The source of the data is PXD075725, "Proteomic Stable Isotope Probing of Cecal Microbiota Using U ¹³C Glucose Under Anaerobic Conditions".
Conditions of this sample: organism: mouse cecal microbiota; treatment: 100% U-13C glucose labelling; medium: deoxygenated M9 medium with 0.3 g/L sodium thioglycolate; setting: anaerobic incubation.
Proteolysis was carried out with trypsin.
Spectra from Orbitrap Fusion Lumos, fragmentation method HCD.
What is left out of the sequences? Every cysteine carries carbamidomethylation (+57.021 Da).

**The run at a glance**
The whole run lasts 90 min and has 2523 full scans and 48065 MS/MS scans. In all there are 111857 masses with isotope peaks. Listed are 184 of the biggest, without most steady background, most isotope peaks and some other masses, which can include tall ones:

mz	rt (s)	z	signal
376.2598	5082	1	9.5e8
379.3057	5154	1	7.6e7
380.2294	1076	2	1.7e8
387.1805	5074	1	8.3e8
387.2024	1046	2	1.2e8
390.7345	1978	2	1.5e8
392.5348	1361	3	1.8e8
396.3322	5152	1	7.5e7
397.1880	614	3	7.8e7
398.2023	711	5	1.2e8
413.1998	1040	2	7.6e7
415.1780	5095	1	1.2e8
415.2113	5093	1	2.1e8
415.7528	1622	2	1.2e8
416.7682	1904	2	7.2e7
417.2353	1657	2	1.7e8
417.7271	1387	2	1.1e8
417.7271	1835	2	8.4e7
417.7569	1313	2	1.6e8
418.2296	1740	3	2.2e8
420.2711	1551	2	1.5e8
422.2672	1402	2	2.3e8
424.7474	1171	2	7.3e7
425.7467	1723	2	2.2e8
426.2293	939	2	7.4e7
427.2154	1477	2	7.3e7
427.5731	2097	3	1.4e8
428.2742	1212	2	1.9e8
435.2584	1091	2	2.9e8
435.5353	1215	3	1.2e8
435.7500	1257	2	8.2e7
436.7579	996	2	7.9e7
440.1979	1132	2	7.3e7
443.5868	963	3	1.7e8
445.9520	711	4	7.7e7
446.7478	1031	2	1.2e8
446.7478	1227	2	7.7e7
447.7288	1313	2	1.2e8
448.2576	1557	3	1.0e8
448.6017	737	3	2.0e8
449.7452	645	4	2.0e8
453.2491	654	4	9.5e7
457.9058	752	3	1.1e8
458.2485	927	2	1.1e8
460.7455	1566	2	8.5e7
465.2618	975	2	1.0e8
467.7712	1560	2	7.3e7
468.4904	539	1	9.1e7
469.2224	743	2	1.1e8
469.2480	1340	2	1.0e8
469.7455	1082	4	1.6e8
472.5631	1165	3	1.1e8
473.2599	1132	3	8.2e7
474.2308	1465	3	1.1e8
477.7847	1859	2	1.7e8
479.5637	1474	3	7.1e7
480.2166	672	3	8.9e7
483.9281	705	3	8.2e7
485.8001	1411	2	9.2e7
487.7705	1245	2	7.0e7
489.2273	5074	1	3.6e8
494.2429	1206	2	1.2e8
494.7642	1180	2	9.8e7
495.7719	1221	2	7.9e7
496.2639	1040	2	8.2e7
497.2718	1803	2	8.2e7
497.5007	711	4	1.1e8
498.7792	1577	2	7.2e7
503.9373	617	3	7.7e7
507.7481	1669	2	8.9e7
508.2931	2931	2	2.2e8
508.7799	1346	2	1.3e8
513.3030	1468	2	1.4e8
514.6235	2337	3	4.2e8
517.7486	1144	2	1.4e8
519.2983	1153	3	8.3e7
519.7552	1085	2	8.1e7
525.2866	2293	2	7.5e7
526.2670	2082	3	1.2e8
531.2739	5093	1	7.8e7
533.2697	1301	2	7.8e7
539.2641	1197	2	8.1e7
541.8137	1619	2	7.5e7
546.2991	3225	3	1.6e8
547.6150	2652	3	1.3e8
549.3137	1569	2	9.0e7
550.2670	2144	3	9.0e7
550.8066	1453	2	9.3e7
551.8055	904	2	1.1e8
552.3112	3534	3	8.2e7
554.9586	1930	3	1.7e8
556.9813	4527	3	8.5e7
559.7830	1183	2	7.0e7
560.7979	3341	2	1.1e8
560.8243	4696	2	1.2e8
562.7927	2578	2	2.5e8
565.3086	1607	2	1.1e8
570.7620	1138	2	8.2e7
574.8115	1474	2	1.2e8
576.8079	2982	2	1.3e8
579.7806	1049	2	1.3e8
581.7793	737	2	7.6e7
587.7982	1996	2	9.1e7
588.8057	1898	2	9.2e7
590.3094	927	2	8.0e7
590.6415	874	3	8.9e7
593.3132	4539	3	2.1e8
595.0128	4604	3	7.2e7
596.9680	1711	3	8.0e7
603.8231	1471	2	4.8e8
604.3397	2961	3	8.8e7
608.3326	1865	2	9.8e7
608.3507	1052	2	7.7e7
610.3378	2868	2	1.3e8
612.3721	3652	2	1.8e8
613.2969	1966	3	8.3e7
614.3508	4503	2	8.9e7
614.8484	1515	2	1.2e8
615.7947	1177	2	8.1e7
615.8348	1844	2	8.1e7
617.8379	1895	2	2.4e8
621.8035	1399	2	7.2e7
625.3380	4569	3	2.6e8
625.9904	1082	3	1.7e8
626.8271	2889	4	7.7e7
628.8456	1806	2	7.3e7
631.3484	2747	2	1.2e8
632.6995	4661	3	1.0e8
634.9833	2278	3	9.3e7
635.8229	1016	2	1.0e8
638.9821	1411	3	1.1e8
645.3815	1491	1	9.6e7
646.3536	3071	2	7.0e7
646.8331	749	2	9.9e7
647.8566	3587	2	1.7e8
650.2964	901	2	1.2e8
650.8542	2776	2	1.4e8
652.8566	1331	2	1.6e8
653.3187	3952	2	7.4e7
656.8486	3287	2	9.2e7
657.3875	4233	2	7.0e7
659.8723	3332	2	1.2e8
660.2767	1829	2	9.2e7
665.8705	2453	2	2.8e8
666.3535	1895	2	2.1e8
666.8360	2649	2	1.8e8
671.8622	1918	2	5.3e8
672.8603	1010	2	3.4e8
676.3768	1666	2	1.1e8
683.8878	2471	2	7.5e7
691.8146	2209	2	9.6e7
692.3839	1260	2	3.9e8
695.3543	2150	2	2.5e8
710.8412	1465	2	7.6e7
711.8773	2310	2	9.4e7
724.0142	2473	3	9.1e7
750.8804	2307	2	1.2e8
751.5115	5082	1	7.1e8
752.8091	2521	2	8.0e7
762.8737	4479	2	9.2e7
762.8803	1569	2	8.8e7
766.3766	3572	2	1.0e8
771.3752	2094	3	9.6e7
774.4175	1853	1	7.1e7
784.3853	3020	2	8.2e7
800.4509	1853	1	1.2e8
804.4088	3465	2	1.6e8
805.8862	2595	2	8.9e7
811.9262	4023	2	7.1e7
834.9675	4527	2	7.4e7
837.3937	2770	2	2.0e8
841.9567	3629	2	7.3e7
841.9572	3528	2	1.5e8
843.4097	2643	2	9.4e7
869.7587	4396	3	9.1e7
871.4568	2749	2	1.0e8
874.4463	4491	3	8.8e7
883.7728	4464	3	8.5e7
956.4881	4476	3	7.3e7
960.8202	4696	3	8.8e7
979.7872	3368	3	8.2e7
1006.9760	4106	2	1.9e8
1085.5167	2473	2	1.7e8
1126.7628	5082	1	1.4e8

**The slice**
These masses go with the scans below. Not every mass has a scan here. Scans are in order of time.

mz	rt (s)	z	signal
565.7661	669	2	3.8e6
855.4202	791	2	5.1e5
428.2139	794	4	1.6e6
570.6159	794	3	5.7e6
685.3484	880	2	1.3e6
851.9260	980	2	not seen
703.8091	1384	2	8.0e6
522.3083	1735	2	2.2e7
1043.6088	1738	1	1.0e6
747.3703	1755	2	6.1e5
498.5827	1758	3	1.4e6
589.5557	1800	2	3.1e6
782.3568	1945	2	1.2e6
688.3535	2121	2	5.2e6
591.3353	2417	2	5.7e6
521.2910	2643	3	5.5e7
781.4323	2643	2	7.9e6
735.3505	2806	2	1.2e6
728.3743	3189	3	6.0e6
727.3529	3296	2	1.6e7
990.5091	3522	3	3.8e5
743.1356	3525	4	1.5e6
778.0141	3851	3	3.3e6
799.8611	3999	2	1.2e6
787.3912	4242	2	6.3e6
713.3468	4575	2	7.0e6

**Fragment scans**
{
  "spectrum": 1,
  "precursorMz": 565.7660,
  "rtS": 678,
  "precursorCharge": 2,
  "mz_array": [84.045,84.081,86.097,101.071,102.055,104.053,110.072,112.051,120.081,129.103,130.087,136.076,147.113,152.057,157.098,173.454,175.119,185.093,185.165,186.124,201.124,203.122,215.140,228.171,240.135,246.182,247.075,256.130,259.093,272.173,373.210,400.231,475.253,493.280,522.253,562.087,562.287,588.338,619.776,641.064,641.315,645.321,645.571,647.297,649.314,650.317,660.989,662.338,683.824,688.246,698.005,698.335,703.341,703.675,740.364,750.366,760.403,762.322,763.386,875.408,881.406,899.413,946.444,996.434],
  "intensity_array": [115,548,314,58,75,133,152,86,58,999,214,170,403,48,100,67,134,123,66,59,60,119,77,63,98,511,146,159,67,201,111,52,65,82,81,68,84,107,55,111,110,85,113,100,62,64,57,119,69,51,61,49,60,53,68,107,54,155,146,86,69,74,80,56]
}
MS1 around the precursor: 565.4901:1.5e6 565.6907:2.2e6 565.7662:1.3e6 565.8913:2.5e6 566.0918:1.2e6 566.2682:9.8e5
Possible sequences: {"SPALDSCPQR": "almost certain"}
Annotation: 175.119 [y1+], 400.231 [y3+], 647.297 [y5+], 762.322 [y6+], 875.408 [y7+], 946.444 [y8+], 522.253 [y9++], 185.093 [b2+], 256.130 [b3+], 157.098 [a2+], 84.045 [imm Q-NH3], 86.097 [imm L/I], 101.071 [imm Q]

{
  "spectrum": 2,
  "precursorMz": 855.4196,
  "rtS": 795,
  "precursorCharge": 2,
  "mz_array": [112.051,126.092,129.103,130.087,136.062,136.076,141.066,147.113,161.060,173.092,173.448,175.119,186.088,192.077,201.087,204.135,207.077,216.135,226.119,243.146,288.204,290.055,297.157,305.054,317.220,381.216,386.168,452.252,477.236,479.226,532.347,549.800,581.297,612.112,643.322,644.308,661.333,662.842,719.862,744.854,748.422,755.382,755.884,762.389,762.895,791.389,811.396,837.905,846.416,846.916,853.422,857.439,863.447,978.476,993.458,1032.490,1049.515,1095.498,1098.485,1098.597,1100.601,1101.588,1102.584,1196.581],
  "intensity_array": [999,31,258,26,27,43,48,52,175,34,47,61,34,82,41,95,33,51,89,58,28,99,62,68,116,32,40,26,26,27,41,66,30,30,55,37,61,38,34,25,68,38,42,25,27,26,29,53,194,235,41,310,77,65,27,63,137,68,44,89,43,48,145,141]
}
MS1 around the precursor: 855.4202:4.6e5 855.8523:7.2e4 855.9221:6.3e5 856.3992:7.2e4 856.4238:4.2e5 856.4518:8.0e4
Possible sequences: {"EAANKFADDSESKLGK": "almost certain"}
Annotation: 147.113 [y1+], 204.135 [y2+], 317.220 [y3+], 532.347 [y5+], 748.422 [y7+], 863.447 [y8+], 978.476 [y9+], 1049.515 [y10+], 1196.581 [y11+], 662.842 [y12++], 719.862 [y13++], 755.382 [y14++], 201.087 [b2+], 386.168 [b4+], 661.333 [b6+], 129.103 [y1-H2O+], 130.087 [y1-NH3+], 1032.490 [y10-NH3+], 643.322 [b6-H2O+], 644.308 [b6-NH3+], 744.854 [b14-H2O++], 173.092 [a2+], 846.416 [p-H2O++], 846.916 [p-NH3++], 755.884 [y14++ 13C]

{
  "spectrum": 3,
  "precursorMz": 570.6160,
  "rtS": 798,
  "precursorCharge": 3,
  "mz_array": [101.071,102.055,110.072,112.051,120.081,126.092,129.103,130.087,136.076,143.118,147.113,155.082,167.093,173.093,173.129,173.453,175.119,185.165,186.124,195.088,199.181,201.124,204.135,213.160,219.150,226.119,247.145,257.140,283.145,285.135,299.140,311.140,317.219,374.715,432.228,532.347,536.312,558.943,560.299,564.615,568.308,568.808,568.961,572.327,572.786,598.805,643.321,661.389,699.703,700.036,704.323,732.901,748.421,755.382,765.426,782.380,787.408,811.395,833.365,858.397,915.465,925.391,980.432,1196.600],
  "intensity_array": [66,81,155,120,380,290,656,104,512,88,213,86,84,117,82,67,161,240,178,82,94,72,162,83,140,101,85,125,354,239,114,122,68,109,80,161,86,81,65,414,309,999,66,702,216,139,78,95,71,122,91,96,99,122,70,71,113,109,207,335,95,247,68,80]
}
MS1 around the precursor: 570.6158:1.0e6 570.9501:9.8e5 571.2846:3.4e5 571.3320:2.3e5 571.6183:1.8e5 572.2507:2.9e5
The same neutral mass as scan 2, at another charge and at about the same time. The peaks in common include that scan's y1+, y2+, y3+, y5+, y7+ and y14++.
Possible sequences: {"EAANKFADDSESKLGK": "almost certain"}
Annotation: 147.113 [y1+], 204.135 [y2+], 317.219 [y3+], 532.347 [y5+], 661.389 [y6+], 748.421 [y7+], 374.715 [y7++], 432.228 [y8++], 755.382 [y14++], 129.103 [y1-H2O+], 130.087 [y1-NH3+], 186.124 [y2-H2O+], 643.321 [b6-H2O+], 102.055 [a1+], 173.093 [a2+], 564.615 [p-H2O+++], 120.081 [imm F]

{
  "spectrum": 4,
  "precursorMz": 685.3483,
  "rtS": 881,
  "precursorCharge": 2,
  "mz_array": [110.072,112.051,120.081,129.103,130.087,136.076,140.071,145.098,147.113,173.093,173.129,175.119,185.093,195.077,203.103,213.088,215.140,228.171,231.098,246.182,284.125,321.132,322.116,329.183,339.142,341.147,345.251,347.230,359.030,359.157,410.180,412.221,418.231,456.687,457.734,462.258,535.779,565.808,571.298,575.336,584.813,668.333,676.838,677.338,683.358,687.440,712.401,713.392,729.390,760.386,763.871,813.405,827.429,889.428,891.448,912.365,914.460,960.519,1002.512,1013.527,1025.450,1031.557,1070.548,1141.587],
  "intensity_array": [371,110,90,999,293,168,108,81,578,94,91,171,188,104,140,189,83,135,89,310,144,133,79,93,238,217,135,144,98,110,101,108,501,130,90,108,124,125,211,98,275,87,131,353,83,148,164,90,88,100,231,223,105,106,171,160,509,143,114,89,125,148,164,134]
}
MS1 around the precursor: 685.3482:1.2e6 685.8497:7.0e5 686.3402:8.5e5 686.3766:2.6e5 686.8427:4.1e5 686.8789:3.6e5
Possible sequences: {"SNHADMQQIVVK": "almost certain"}
Annotation: 147.113 [y1+], 246.182 [y2+], 345.251 [y3+], 960.519 [y8+], 1031.557 [y9+], 584.813 [y10++], 339.142 [b3+], 410.180 [b4+], 912.365 [b8+], 456.687 [b8++], 1025.450 [b9+], 129.103 [y1-H2O+], 130.087 [y1-NH3+], 228.171 [y2-H2O+], 321.132 [b3-H2O+], 322.116 [b3-NH3+], 676.838 [p-NH3++], 110.072 [imm H]

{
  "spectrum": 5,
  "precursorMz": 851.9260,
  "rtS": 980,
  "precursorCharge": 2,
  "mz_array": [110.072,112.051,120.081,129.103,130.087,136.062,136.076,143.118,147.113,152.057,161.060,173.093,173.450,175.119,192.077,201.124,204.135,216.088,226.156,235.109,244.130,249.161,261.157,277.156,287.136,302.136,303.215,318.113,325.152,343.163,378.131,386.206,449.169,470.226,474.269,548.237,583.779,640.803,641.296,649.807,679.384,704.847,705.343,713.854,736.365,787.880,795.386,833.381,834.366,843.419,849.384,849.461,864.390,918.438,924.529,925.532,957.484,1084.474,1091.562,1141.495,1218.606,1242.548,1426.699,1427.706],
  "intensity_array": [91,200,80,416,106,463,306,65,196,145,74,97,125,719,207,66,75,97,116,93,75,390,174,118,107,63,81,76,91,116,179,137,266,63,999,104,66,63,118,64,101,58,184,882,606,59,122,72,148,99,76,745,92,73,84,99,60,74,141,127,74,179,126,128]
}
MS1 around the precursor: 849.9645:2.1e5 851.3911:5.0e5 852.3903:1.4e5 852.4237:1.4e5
Possible sequences: {"LYPKEDRYETFNK": "highly likely"}
Annotation: 147.113 [y1+], 261.157 [y2+], 957.484 [y7+], 1426.699 [y11+], 713.854 [y11++], 795.386 [y12++], 277.156 [b2+], 129.103 [y1-H2O+], 130.087 [y1-NH3+], 244.130 [y2-NH3+], 704.847 [y11-H2O++], 705.343 [y11-NH3++], 249.161 [a2+], 843.419 [p-NH3++], 470.226 [int(PKED)], 120.081 [imm F], 136.076 [imm Y], 1427.706 [y11+ 13C]

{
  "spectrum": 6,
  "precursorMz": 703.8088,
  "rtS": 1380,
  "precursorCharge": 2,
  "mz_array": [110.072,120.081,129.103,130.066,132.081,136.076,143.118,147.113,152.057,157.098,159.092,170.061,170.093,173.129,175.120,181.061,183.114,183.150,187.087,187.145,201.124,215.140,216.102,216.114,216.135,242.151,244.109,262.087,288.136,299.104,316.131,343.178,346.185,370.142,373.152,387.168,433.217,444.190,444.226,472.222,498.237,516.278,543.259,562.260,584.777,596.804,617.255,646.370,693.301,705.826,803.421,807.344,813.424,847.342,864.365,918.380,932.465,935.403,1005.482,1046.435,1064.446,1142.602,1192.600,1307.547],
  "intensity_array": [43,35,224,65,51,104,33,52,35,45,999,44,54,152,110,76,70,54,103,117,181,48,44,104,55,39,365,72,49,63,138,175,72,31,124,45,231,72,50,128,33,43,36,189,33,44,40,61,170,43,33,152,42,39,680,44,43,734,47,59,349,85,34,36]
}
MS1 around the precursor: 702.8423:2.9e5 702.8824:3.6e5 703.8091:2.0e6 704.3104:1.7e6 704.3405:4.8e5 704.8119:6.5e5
Possible sequences: {"VGWEAGNMESGNR": "almost certain"}
Annotation: 175.120 [y1+], 346.185 [y3+], 433.217 [y4+], 562.260 [y5+], 693.301 [y6+], 807.344 [y7+], 864.365 [y8+], 935.403 [y9+], 1064.446 [y10+], 1307.547 [y12+], 157.098 [b2+], 343.178 [b3+], 472.222 [b4+], 543.259 [b5+], 847.342 [y8-NH3+], 918.380 [y9-NH3+], 1046.435 [y10-H2O+], 617.255 [y11-NH3++], 129.103 [a2+], 444.226 [a4+], 216.114 [int(GW-CO)], 244.109 [int(GW)], 288.136 [int(WE-CO)], 316.131 [int(WE)], 373.152 [int(GWE)], 387.168 [int(WEA)], 444.190 [int(GWEA)], 159.092 [imm W]

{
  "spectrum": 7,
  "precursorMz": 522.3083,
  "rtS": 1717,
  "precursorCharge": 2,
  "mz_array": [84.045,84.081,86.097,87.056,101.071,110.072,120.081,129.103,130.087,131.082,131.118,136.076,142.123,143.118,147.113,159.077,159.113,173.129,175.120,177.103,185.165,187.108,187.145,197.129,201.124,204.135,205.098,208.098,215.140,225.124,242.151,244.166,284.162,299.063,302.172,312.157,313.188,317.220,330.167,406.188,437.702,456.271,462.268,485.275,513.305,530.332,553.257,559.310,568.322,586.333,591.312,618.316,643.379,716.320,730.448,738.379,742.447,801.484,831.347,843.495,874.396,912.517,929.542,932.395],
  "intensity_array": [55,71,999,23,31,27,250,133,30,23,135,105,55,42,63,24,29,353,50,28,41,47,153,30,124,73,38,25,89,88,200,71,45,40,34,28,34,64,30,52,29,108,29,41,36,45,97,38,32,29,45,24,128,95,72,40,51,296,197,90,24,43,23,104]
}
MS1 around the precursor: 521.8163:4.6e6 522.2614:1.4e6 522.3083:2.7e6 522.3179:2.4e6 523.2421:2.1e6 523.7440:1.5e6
Possible sequences: {"SLTVSAQLPK": "almost certain"}
Annotation: 147.113 [y1+], 244.166 [y2+], 643.379 [y6+], 742.447 [y7+], 843.495 [y8+], 201.124 [b2+], 302.172 [b3+], 559.310 [b6+], 129.103 [y1-H2O+], 130.087 [y1-NH3+], 313.188 [y6-H2O++], 284.162 [b3-H2O+], 173.129 [a2+], 513.305 [p-H2O++], 84.045 [imm Q-NH3], 84.081 [imm K-NH3], 86.097 [imm L/I], 101.071 [imm Q]
Probable second peptide in the scan: ITDYFACR (2+, m/z 523.24): 175.120 [y1+], 215.140 [b2+], 330.167 [b3+], 406.188 [y3+], 553.257 [y4+], 716.320 [y5+], 831.347 [y6+], 932.395 [y7+]

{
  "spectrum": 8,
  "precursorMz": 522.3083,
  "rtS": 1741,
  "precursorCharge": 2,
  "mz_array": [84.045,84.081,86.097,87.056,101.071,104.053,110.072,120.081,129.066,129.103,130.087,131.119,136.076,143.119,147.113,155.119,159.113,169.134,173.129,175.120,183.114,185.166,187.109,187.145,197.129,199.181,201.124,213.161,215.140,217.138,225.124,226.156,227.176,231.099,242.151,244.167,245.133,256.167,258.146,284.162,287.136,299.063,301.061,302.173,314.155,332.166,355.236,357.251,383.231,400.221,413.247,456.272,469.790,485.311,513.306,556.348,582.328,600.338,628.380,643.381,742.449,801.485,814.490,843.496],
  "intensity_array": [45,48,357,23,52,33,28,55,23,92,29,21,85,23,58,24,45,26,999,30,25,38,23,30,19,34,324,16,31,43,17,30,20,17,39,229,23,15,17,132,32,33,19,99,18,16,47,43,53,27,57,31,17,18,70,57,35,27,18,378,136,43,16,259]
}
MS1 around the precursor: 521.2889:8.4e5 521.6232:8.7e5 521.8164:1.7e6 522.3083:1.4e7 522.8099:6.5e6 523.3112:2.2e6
Same precursor as scan 7 and at about the same time. Recurring here: that scan's b2+, b3+, y1+, y2+, y6+, y7+ and y8+.
Possible sequences: {"SLTVSAQLPK": "almost certain"}
Annotation: 147.113 [y1+], 244.167 [y2+], 357.251 [y3+], 485.311 [y4+], 556.348 [y5+], 643.381 [y6+], 742.449 [y7+], 843.496 [y8+], 201.124 [b2+], 302.173 [b3+], 129.103 [y1-H2O+], 130.087 [y1-NH3+], 226.156 [y2-H2O+], 413.247 [y8-H2O++], 469.790 [y9-H2O++], 183.114 [b2-H2O+], 284.162 [b3-H2O+], 383.231 [b4-H2O+], 173.129 [a2+], 513.306 [p-H2O++], 159.113 [int(VS-CO)], 187.109 [int(VS)], 187.145 [int(LT-CO)], 197.129 [int(LT-H2O)], 215.140 [int(LT)], 242.151 [int(QL)], 258.146 [int(VSA)], 287.136 [int(SAQ)], 400.221 [int(SAQL)], 84.045 [imm Q-NH3], 84.081 [imm K-NH3], 86.097 [imm L/I], 101.071 [imm Q]

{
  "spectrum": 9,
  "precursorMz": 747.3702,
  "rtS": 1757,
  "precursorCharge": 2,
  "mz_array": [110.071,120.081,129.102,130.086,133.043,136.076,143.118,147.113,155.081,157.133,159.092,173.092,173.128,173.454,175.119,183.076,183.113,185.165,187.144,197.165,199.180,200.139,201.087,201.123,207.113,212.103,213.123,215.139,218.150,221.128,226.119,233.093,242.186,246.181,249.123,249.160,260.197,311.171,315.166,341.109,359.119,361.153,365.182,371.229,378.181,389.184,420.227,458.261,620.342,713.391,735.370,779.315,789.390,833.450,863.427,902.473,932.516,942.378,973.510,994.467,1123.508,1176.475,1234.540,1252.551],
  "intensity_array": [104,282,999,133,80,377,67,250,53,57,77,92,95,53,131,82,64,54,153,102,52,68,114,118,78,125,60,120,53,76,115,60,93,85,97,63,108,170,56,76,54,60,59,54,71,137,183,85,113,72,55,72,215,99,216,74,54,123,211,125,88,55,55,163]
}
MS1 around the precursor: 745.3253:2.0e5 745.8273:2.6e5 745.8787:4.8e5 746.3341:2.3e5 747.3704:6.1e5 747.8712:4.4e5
Possible sequences: {"KIEEMGADSICIK": "almost certain"}
Annotation: 147.113 [y1+], 260.197 [y2+], 420.227 [y3+], 620.342 [y5+], 735.370 [y6+], 863.427 [y8+], 994.467 [y9+], 1123.508 [y10+], 1252.551 [y11+], 242.186 [b2+], 371.229 [b3+], 1234.540 [b11+], 129.102 [y1-H2O+], 130.086 [y1-NH3+], 361.153 [int(SIC)], 133.043 [imm C(cam)]

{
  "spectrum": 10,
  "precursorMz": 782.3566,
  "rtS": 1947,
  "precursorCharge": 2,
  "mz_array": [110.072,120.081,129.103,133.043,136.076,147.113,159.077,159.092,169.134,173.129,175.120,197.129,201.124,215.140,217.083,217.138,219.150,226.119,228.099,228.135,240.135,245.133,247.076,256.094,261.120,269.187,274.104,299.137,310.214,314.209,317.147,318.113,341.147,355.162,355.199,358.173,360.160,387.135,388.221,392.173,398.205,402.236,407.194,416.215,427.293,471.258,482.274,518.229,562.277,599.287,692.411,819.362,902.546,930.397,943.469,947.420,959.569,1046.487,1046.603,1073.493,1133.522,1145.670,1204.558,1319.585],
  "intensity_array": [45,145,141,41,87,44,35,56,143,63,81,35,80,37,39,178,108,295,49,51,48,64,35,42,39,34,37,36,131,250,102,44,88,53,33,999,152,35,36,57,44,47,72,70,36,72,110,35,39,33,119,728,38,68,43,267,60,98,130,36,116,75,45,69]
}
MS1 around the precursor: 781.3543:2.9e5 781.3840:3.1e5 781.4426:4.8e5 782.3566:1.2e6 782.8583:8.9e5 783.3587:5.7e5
Possible sequences: {"LMDASVQPCGLGCR": "almost certain"}
Annotation: 175.120 [y1+], 392.173 [y3+], 562.277 [y5+], 819.362 [y7+], 947.420 [y8+], 1046.487 [y9+], 1133.522 [y10+], 1204.558 [y11+], 1319.585 [y12+], 245.133 [b2+], 360.160 [b3+], 518.229 [b5+], 930.397 [y8-NH3+], 599.287 [b6-H2O+], 217.138 [a2+], 228.135 [int(GLG)], 256.094 [int(DAS-H2O)], 274.104 [int(DAS)], 318.113 [int(MDA)], 133.043 [imm C(cam)]
Probable second peptide in the scan: STGAVVSGPIPLPTHK (2+, m/z 780.94): 147.113 [y1+], 317.147 [b4+], 416.215 [b5+], 482.274 [y4+], 692.411 [y6+], 902.546 [y8+], 959.569 [y9+], 1046.603 [y10+], 1145.670 [y11+]

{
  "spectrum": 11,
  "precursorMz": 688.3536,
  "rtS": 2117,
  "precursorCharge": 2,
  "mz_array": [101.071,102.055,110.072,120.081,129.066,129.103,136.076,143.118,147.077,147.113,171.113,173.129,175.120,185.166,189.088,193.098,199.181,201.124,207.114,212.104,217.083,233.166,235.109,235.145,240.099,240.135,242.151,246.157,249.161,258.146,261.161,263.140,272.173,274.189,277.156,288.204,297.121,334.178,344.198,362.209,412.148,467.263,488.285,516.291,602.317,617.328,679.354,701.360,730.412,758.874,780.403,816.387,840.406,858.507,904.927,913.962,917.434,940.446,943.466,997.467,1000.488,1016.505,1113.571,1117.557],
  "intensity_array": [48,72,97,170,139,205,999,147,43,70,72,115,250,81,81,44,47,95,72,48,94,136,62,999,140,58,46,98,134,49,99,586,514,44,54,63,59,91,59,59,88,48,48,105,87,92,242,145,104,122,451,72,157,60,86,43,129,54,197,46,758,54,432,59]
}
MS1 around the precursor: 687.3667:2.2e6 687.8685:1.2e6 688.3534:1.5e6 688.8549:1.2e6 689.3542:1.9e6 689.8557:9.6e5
Possible sequences: {"VYLGYTYNQVR": "almost certain"}
Annotation: 175.120 [y1+], 274.189 [y2+], 516.291 [y4+], 679.354 [y5+], 780.403 [y6+], 943.466 [y7+], 1000.488 [y8+], 1113.571 [y9+], 263.140 [b2+], 235.145 [a2+], 249.161 [int(YL-CO)], 277.156 [int(YL)], 334.178 [int(YLG)], 101.071 [imm Q], 136.076 [imm Y]
Probable second peptide in the scan: GISEEKLAEELR (2+, m/z 687.37): 171.113 [b2+], 258.146 [b3+], 288.204 [y2+], 617.328 [y5+], 730.412 [y6+], 858.507 [y7+]

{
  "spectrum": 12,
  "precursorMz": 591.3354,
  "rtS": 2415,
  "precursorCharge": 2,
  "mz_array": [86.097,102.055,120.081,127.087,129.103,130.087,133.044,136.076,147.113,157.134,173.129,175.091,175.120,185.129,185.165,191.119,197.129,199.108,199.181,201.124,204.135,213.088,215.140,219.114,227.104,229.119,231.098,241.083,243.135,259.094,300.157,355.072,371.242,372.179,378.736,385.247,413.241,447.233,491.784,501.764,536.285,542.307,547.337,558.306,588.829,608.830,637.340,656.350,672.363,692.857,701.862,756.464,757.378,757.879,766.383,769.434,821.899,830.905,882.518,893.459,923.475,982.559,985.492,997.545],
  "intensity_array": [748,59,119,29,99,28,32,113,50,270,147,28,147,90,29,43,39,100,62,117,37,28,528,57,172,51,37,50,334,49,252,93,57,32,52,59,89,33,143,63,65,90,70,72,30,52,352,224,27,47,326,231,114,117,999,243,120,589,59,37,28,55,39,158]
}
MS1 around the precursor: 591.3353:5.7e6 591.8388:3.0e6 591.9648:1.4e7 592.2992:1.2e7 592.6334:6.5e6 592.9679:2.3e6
Possible sequences: {"AIDILNGNPVR": "almost certain"}
Annotation: 175.120 [y1+], 371.242 [y3+], 542.307 [y5+], 656.350 [y6+], 769.434 [y7+], 882.518 [y8+], 997.545 [y9+], 185.129 [b2+], 300.157 [b3+], 413.241 [b4+], 157.134 [a2+], 385.247 [a4+], 86.097 [imm L/I]

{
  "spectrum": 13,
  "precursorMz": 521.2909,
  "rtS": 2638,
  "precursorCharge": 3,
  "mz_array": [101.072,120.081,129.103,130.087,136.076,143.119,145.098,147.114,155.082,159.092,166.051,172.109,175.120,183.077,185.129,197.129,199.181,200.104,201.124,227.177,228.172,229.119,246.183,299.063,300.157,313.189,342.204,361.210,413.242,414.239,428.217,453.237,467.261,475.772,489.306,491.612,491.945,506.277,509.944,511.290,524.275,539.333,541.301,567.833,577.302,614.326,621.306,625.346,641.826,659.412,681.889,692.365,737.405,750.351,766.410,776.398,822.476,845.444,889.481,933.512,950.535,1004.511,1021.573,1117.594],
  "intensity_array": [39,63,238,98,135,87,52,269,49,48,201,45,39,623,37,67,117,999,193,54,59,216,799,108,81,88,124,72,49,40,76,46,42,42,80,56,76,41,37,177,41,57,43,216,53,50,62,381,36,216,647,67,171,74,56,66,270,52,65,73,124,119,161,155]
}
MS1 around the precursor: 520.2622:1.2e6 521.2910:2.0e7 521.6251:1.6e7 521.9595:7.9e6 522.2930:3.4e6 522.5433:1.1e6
Possible sequences: {"AQIDLAQYGIKDVK": "almost certain"}
Annotation: 147.114 [y1+], 246.183 [y2+], 361.210 [y3+], 489.306 [y4+], 659.412 [y6+], 822.476 [y7+], 950.535 [y8+], 475.772 [y8++], 1021.573 [y9+], 511.290 [y9++], 567.833 [y10++], 625.346 [y11++], 681.889 [y12++], 200.104 [b2+], 313.189 [b3+], 428.217 [b4+], 541.301 [b5+], 129.103 [y1-H2O+], 130.087 [y1-NH3+], 228.172 [y2-H2O+], 933.512 [y8-NH3+], 467.261 [y8-NH3++], 737.405 [y13-NH3++], 183.077 [b2-NH3+], 524.275 [b5-NH3+], 172.109 [a2+], 185.129 [int(LA)], 201.124 [int(ID-CO)], 229.119 [int(ID)], 300.157 [int(DLA)], 342.204 [int(IDL)], 413.242 [int(IDLA)], 414.239 [int(GIKD)], 101.072 [imm Q], 136.076 [imm Y]

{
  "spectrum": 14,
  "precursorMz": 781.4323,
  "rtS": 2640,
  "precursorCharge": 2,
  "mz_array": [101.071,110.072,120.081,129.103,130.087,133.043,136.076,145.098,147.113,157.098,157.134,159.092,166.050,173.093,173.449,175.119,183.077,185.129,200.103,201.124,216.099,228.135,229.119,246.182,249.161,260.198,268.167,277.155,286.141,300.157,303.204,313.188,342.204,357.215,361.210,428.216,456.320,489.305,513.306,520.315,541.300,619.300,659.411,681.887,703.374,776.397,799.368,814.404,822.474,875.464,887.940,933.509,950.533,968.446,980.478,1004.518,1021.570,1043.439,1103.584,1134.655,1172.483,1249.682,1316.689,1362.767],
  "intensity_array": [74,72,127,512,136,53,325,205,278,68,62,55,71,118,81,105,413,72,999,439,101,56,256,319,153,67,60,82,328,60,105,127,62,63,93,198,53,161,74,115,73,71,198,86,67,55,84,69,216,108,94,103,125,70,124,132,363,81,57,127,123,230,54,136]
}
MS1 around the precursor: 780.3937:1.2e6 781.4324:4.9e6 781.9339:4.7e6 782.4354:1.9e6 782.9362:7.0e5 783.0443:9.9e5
The same neutral mass as scan 13, in a different charge state and at about the same time. Shared peaks include that scan's y2+, y3+, y4+, y6+, y7+, y8+, y9+ and y12++.
Possible sequences: {"AQIDLAQYGIKDVK": "almost certain"}
Annotation: 147.113 [y1+], 246.182 [y2+], 361.210 [y3+], 489.305 [y4+], 659.411 [y6+], 822.474 [y7+], 950.533 [y8+], 1021.570 [y9+], 1134.655 [y10+], 1249.682 [y11+], 1362.767 [y12+], 681.887 [y12++], 200.103 [b2+], 313.188 [b3+], 428.216 [b4+], 541.300 [b5+], 1316.689 [b12+], 129.103 [y1-H2O+], 130.087 [y1-NH3+], 933.509 [y8-NH3+], 183.077 [b2-NH3+], 513.306 [a5+], 157.134 [int(LA-CO)], 185.129 [int(LA)], 201.124 [int(ID-CO)], 229.119 [int(ID)], 300.157 [int(DLA)], 342.204 [int(IDL)], 357.215 [int(IKD)], 101.071 [imm Q], 136.076 [imm Y]

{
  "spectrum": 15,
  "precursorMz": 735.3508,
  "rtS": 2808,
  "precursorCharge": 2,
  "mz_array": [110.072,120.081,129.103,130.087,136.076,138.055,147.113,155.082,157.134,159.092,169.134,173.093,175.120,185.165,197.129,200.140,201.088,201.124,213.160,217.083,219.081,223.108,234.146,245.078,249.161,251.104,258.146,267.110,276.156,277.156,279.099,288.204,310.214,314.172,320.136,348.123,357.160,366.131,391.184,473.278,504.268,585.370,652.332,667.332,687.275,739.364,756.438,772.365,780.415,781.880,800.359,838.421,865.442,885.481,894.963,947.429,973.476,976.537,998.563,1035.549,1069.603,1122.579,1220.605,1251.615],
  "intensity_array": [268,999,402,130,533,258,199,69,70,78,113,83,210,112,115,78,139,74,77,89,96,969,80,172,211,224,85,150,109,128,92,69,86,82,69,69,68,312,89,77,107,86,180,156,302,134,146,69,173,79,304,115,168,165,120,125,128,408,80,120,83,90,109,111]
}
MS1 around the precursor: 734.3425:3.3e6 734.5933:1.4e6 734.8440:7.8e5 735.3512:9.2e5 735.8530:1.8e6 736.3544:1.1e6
Possible sequences: {"AM[Oxidation]ESGITEVVFDR": "highly likely"}
Annotation: 175.120 [y1+], 865.442 [y7+], 1035.549 [y9+], 1122.579 [y10+], 1251.615 [y11+], 219.081 [b2+], 348.123 [b3+], 155.082 [b2-CH4SO+], 120.081 [imm F]
Probable second peptide in the scan: SYDEPVLYIDEK (2+, m/z 735.85): 147.113 [y1+], 251.104 [b2+], 276.156 [y2+], 366.131 [b3+], 391.184 [y3+], 504.268 [y4+], 667.332 [y5+], 780.415 [y6+], 976.537 [y8+], 1220.605 [y10+]

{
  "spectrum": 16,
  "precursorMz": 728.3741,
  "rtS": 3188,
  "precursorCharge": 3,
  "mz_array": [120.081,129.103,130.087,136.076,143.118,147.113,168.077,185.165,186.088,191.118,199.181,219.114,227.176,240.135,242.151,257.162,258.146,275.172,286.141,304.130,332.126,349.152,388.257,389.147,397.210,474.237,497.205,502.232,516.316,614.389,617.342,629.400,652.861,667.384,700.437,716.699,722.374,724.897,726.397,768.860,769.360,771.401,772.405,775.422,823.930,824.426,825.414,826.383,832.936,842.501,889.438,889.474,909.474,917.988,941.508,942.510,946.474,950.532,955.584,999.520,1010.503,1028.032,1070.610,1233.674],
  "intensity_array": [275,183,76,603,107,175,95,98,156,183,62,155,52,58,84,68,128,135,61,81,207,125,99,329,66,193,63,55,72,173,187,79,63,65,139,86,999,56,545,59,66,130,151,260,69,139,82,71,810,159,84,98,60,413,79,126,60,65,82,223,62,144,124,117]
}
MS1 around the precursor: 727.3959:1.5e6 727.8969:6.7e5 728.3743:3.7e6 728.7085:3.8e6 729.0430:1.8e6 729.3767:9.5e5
Possible sequences: {"QGYGIDTDRLNSYALQIQK": "almost certain"}
Annotation: 147.113 [y1+], 275.172 [y2+], 388.257 [y3+], 516.316 [y4+], 629.400 [y5+], 700.437 [y6+], 950.532 [y8+], 667.384 [y11++], 724.897 [y12++], 775.422 [y13++], 832.936 [y14++], 889.474 [y15++], 917.988 [y16++], 999.520 [y17++], 1028.032 [y18++], 186.088 [b2+], 349.152 [b3+], 129.103 [y1-H2O+], 130.087 [y1-NH3+], 257.162 [y2-H2O+], 258.146 [y2-NH3+], 823.930 [y14-H2O++], 824.426 [y14-NH3++], 909.474 [y16-NH3++], 168.077 [b2-H2O+], 332.126 [b3-NH3+], 389.147 [b4-NH3+], 502.232 [b5-NH3+], 768.860 [b14-H2O++], 889.438 [b16-H2O++], 946.474 [b17-NH3++], 1010.503 [b18-NH3++], 722.374 [p-H2O+++], 242.151 [int(LQ)], 286.141 [int(GID)], 136.076 [imm Y], 769.360 [b14-H2O++ 13C]

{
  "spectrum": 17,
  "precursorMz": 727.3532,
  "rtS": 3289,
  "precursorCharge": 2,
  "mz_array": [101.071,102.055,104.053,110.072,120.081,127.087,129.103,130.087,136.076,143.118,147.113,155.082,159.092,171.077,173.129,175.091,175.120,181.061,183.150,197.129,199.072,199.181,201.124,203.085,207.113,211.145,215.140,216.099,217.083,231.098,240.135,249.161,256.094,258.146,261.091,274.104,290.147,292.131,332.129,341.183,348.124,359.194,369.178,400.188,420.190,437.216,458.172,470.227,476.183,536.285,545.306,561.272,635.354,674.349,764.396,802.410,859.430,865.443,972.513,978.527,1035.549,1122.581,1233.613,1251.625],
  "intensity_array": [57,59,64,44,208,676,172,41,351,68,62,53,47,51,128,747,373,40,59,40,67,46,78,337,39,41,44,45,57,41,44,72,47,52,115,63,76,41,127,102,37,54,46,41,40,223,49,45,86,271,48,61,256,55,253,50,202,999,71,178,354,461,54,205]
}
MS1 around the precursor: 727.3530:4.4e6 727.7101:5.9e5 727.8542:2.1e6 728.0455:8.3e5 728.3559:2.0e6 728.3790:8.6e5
Relative to scan 15, the neutral mass is about 16.00 Da lighter. The peaks in common include that scan's y1+, y7+, y9+, y10+ and y11+. Shifted by that mass: that scan's b2+ to 203.085, b3+ to 332.129.
Possible sequences: {"AMESGITEVVFDR": "almost certain"}
Annotation: 175.120 [y1+], 290.147 [y2+], 437.216 [y3+], 536.285 [y4+], 635.354 [y5+], 764.396 [y6+], 865.443 [y7+], 978.527 [y8+], 1035.549 [y9+], 1122.581 [y10+], 1251.625 [y11+], 203.085 [b2+], 332.129 [b3+], 476.183 [b5+], 420.190 [y3-NH3+], 1233.613 [y11-H2O+], 458.172 [b5-H2O+], 175.091 [a2+], 197.129 [int(IT-H2O)], 199.072 [int(ES-H2O)], 215.140 [int(IT)], 217.083 [int(ES)], 231.098 [int(TE)], 240.135 [int(SGI-H2O)], 256.094 [int(ESG-H2O)], 258.146 [int(SGI)], 261.091 [int(ME)], 274.104 [int(ESG)], 348.124 [int(MES)], 359.194 [int(SGIT)], 102.055 [imm E], 104.053 [imm M], 120.081 [imm F]

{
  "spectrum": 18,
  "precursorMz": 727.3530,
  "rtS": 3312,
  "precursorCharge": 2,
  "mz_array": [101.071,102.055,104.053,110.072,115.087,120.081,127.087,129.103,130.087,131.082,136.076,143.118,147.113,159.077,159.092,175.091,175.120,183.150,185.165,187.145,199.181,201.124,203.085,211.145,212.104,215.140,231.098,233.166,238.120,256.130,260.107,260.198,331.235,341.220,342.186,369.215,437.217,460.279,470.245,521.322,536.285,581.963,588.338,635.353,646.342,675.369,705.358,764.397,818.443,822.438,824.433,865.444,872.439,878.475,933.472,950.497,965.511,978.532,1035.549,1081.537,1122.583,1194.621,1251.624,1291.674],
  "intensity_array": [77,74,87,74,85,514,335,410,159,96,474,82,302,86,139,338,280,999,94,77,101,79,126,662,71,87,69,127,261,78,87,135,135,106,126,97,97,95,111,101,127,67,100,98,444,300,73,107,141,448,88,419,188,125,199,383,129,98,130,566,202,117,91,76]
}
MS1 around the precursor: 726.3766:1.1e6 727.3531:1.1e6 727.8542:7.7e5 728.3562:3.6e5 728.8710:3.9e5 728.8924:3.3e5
Same precursor as scan 17 and at about the same time. Shared peaks include that scan's y4+, y5+, y6+, y7+, y8+, y9+, y10+ and y11+.
Possible sequences: {"AMESGITEVVFDR": "almost certain"}
Annotation: 175.120 [y1+], 437.217 [y3+], 536.285 [y4+], 635.353 [y5+], 764.397 [y6+], 865.444 [y7+], 978.532 [y8+], 1035.549 [y9+], 1122.583 [y10+], 1251.624 [y11+], 203.085 [b2+], 175.091 [a2+], 102.055 [imm E], 104.053 [imm M], 120.081 [imm F]

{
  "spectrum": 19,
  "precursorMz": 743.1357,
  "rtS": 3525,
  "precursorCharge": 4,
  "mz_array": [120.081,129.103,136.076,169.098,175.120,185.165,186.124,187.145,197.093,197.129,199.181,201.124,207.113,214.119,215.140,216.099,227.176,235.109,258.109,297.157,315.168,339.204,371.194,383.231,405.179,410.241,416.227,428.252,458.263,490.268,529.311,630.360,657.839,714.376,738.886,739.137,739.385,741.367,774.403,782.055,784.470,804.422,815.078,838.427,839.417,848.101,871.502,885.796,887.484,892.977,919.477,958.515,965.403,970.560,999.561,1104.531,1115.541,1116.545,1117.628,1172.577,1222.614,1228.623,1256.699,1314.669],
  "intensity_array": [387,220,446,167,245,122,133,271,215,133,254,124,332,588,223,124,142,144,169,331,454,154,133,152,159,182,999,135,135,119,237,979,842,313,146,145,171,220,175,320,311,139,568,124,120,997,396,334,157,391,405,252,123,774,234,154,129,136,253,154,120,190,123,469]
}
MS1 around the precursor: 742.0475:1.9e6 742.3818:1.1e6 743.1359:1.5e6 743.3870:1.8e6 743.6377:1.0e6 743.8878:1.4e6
Possible sequences: {"VNTIVVSTSHDEFILPLDETEQAQKR": "highly likely"}
Annotation: 175.120 [y1+], 1104.531 [y9+], 1314.669 [y11+], 657.839 [y11++], 714.376 [y12++], 1172.577 [y20++], 782.055 [y20+++], 815.078 [y21+++], 848.101 [y22+++], 885.796 [y23+++], 919.477 [y24+++], 214.119 [b2+], 315.168 [b3+], 428.252 [b4+], 197.093 [b2-NH3+], 297.157 [b3-H2O+], 410.241 [b4-H2O+], 186.124 [a2+], 738.886 [p-NH3++++], 187.145 [int(TI-CO)], 197.129 [int(TI-H2O)], 199.181 [int(IL-CO)], 215.140 [int(TI)], 216.099 [int(NT)], 227.176 [int(IL)], 258.109 [int(EQ)], 120.081 [imm F], 739.137 [p-NH3++++ 13C], 739.385 [p-NH3++++ 13C2]

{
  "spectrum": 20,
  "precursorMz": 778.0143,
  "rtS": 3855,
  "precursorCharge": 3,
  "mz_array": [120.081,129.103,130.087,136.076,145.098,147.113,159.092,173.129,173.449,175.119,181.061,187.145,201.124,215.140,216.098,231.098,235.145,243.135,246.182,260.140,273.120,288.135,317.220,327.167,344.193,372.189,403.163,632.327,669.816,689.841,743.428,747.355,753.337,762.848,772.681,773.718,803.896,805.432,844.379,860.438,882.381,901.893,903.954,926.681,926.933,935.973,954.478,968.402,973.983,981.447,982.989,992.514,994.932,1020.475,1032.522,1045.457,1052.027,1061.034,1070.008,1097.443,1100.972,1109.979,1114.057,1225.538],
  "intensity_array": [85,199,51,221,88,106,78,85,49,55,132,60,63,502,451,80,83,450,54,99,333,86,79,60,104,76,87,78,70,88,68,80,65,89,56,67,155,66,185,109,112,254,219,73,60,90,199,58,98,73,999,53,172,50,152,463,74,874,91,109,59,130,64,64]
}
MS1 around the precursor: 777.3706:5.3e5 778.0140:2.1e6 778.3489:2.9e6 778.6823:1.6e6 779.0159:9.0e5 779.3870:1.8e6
Possible sequences: {"IETWDYADLKEMCNMDAVK": "almost certain"}
Annotation: 147.113 [y1+], 246.182 [y2+], 317.220 [y3+], 968.402 [y8+], 1097.443 [y9+], 1225.538 [y10+], 669.816 [y11++], 762.848 [y13++], 844.379 [y14++], 901.893 [y15++], 994.932 [y16++], 1045.457 [y17++], 1109.979 [y18++], 243.135 [b2+], 129.103 [y1-H2O+], 130.087 [y1-NH3+], 1100.972 [y18-H2O++], 215.140 [a2+], 403.163 [int(TWD)], 136.076 [imm Y], 159.092 [imm W]

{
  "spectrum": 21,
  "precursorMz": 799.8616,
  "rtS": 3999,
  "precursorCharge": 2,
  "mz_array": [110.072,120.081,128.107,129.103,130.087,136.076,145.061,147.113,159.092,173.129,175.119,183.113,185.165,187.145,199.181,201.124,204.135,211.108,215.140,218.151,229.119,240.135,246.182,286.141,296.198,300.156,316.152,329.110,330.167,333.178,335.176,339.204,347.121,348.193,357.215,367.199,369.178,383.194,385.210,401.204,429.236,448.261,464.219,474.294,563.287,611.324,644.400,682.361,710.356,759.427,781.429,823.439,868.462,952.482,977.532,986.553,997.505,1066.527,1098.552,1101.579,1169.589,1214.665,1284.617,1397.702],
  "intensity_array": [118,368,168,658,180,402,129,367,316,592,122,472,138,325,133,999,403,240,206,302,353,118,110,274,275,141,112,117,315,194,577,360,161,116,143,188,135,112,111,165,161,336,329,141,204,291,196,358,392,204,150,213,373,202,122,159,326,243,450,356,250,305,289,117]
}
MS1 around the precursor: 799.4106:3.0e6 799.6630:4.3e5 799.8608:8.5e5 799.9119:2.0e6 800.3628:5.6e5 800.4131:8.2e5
Possible sequences: {"SGSDWNEIFVMDAK": "almost certain"}
Annotation: 147.113 [y1+], 218.151 [y2+], 333.178 [y3+], 464.219 [y4+], 563.287 [y5+], 710.356 [y6+], 823.439 [y7+], 952.482 [y8+], 1066.527 [y9+], 145.061 [b2+], 347.121 [b4+], 129.103 [y1-H2O+], 130.087 [y1-NH3+], 201.124 [y2-NH3+], 316.152 [y3-NH3+], 329.110 [b4-H2O+], 120.081 [imm F], 159.092 [imm W]
Probable second peptide in the scan: VTLDATESVAYIMGK (2+, m/z 799.41): 204.135 [y2+], 335.176 [y3+], 429.236 [b4+], 448.261 [y4+], 611.324 [y5+], 682.361 [y6+], 781.429 [y7+], 868.462 [y8+], 997.505 [y9+], 1098.552 [y10+], 1169.589 [y11+], 1284.617 [y12+], 1397.702 [y13+]

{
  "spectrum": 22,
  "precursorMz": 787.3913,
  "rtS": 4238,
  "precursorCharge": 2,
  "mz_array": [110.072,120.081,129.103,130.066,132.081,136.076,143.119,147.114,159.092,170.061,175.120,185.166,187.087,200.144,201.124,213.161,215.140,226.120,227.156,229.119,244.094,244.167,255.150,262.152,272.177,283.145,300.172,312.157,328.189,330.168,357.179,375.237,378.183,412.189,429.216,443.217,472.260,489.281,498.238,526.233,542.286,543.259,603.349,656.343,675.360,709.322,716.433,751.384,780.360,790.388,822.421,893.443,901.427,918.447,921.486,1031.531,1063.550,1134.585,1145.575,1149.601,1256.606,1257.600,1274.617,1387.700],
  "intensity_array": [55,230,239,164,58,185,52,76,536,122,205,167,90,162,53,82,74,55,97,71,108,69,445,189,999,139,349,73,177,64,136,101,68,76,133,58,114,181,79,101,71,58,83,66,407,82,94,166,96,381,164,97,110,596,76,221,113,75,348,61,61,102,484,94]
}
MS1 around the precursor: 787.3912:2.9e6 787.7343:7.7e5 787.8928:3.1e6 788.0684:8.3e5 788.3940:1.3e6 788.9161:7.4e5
Possible sequences: {"WLENLQDWNLSR": "almost certain"}
Annotation: 175.120 [y1+], 262.152 [y2+], 375.237 [y3+], 489.281 [y4+], 675.360 [y5+], 790.388 [y6+], 918.447 [y7+], 1031.531 [y8+], 1145.575 [y9+], 1274.617 [y10+], 1387.700 [y11+], 300.172 [b2+], 429.216 [b3+], 543.259 [b4+], 656.343 [b5+], 901.427 [y7-NH3+], 1256.606 [y10-H2O+], 1257.600 [y10-NH3+], 526.233 [b4-NH3+], 272.177 [a2+], 201.124 [int(LS)], 244.094 [int(EN)], 357.179 [int(LEN)], 159.092 [imm W]

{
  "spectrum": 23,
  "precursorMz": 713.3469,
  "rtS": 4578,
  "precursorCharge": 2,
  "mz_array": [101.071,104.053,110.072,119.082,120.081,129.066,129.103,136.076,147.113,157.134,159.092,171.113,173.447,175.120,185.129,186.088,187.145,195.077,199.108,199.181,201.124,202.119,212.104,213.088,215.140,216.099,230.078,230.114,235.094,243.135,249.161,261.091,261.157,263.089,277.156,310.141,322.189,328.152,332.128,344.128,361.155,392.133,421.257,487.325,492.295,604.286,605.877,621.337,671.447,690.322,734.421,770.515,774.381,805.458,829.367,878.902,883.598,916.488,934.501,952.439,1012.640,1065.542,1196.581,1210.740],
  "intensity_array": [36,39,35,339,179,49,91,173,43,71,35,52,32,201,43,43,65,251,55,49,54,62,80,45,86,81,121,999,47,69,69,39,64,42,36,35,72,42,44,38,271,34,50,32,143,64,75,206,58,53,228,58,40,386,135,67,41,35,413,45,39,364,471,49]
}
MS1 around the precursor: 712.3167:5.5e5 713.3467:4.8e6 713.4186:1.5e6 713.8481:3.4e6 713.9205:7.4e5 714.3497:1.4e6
Possible sequences: {"TQMMEAIEAVFR": "almost certain"}
Annotation: 175.120 [y1+], 322.189 [y2+], 421.257 [y3+], 492.295 [y4+], 621.337 [y5+], 734.421 [y6+], 805.458 [y7+], 934.501 [y8+], 1065.542 [y9+], 1196.581 [y10+], 230.114 [b2+], 361.155 [b3+], 916.488 [y8-H2O+], 212.104 [b2-H2O+], 213.088 [b2-NH3+], 344.128 [b3-NH3+], 202.119 [a2+], 157.134 [int(AI-CO)], 171.113 [int(AV)], 185.129 [int(AI)], 215.140 [int(IE-CO)], 235.094 [int(MM-CO)], 243.135 [int(IE)], 261.091 [int(ME)], 263.089 [int(MM)], 332.128 [int(MEA)], 392.133 [int(MME)], 101.071 [imm Q], 104.053 [imm M], 120.081 [imm F]

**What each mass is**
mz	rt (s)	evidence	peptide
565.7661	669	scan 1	SPALDSCPQR
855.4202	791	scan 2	EAANKFADDSESKLGK
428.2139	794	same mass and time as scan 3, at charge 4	EAANKFADDSESKLGK
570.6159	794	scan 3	EAANKFADDSESKLGK
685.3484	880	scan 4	SNHADMQQIVVK
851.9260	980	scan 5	LYPKEDRYETFNK
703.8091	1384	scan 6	VGWEAGNMESGNR
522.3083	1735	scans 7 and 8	SLTVSAQLPK
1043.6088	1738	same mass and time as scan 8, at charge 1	SLTVSAQLPK
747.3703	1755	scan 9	KIEEMGADSICIK
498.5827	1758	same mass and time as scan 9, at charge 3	KIEEMGADSICIK
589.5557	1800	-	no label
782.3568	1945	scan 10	LMDASVQPCGLGCR
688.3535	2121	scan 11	VYLGYTYNQVR
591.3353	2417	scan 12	AIDILNGNPVR
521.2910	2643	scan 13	AQIDLAQYGIKDVK
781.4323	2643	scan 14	AQIDLAQYGIKDVK
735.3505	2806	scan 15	AM[Oxidation]ESGITEVVFDR
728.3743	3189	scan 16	QGYGIDTDRLNSYALQIQK
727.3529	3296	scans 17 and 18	AMESGITEVVFDR
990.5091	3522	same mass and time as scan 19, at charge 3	VNTIVVSTSHDEFILPLDETEQAQKR
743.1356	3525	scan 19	VNTIVVSTSHDEFILPLDETEQAQKR
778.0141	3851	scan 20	IETWDYADLKEMCNMDAVK
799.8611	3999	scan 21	SGSDWNEIFVMDAK
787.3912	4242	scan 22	WLENLQDWNLSR
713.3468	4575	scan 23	TQMMEAIEAVFR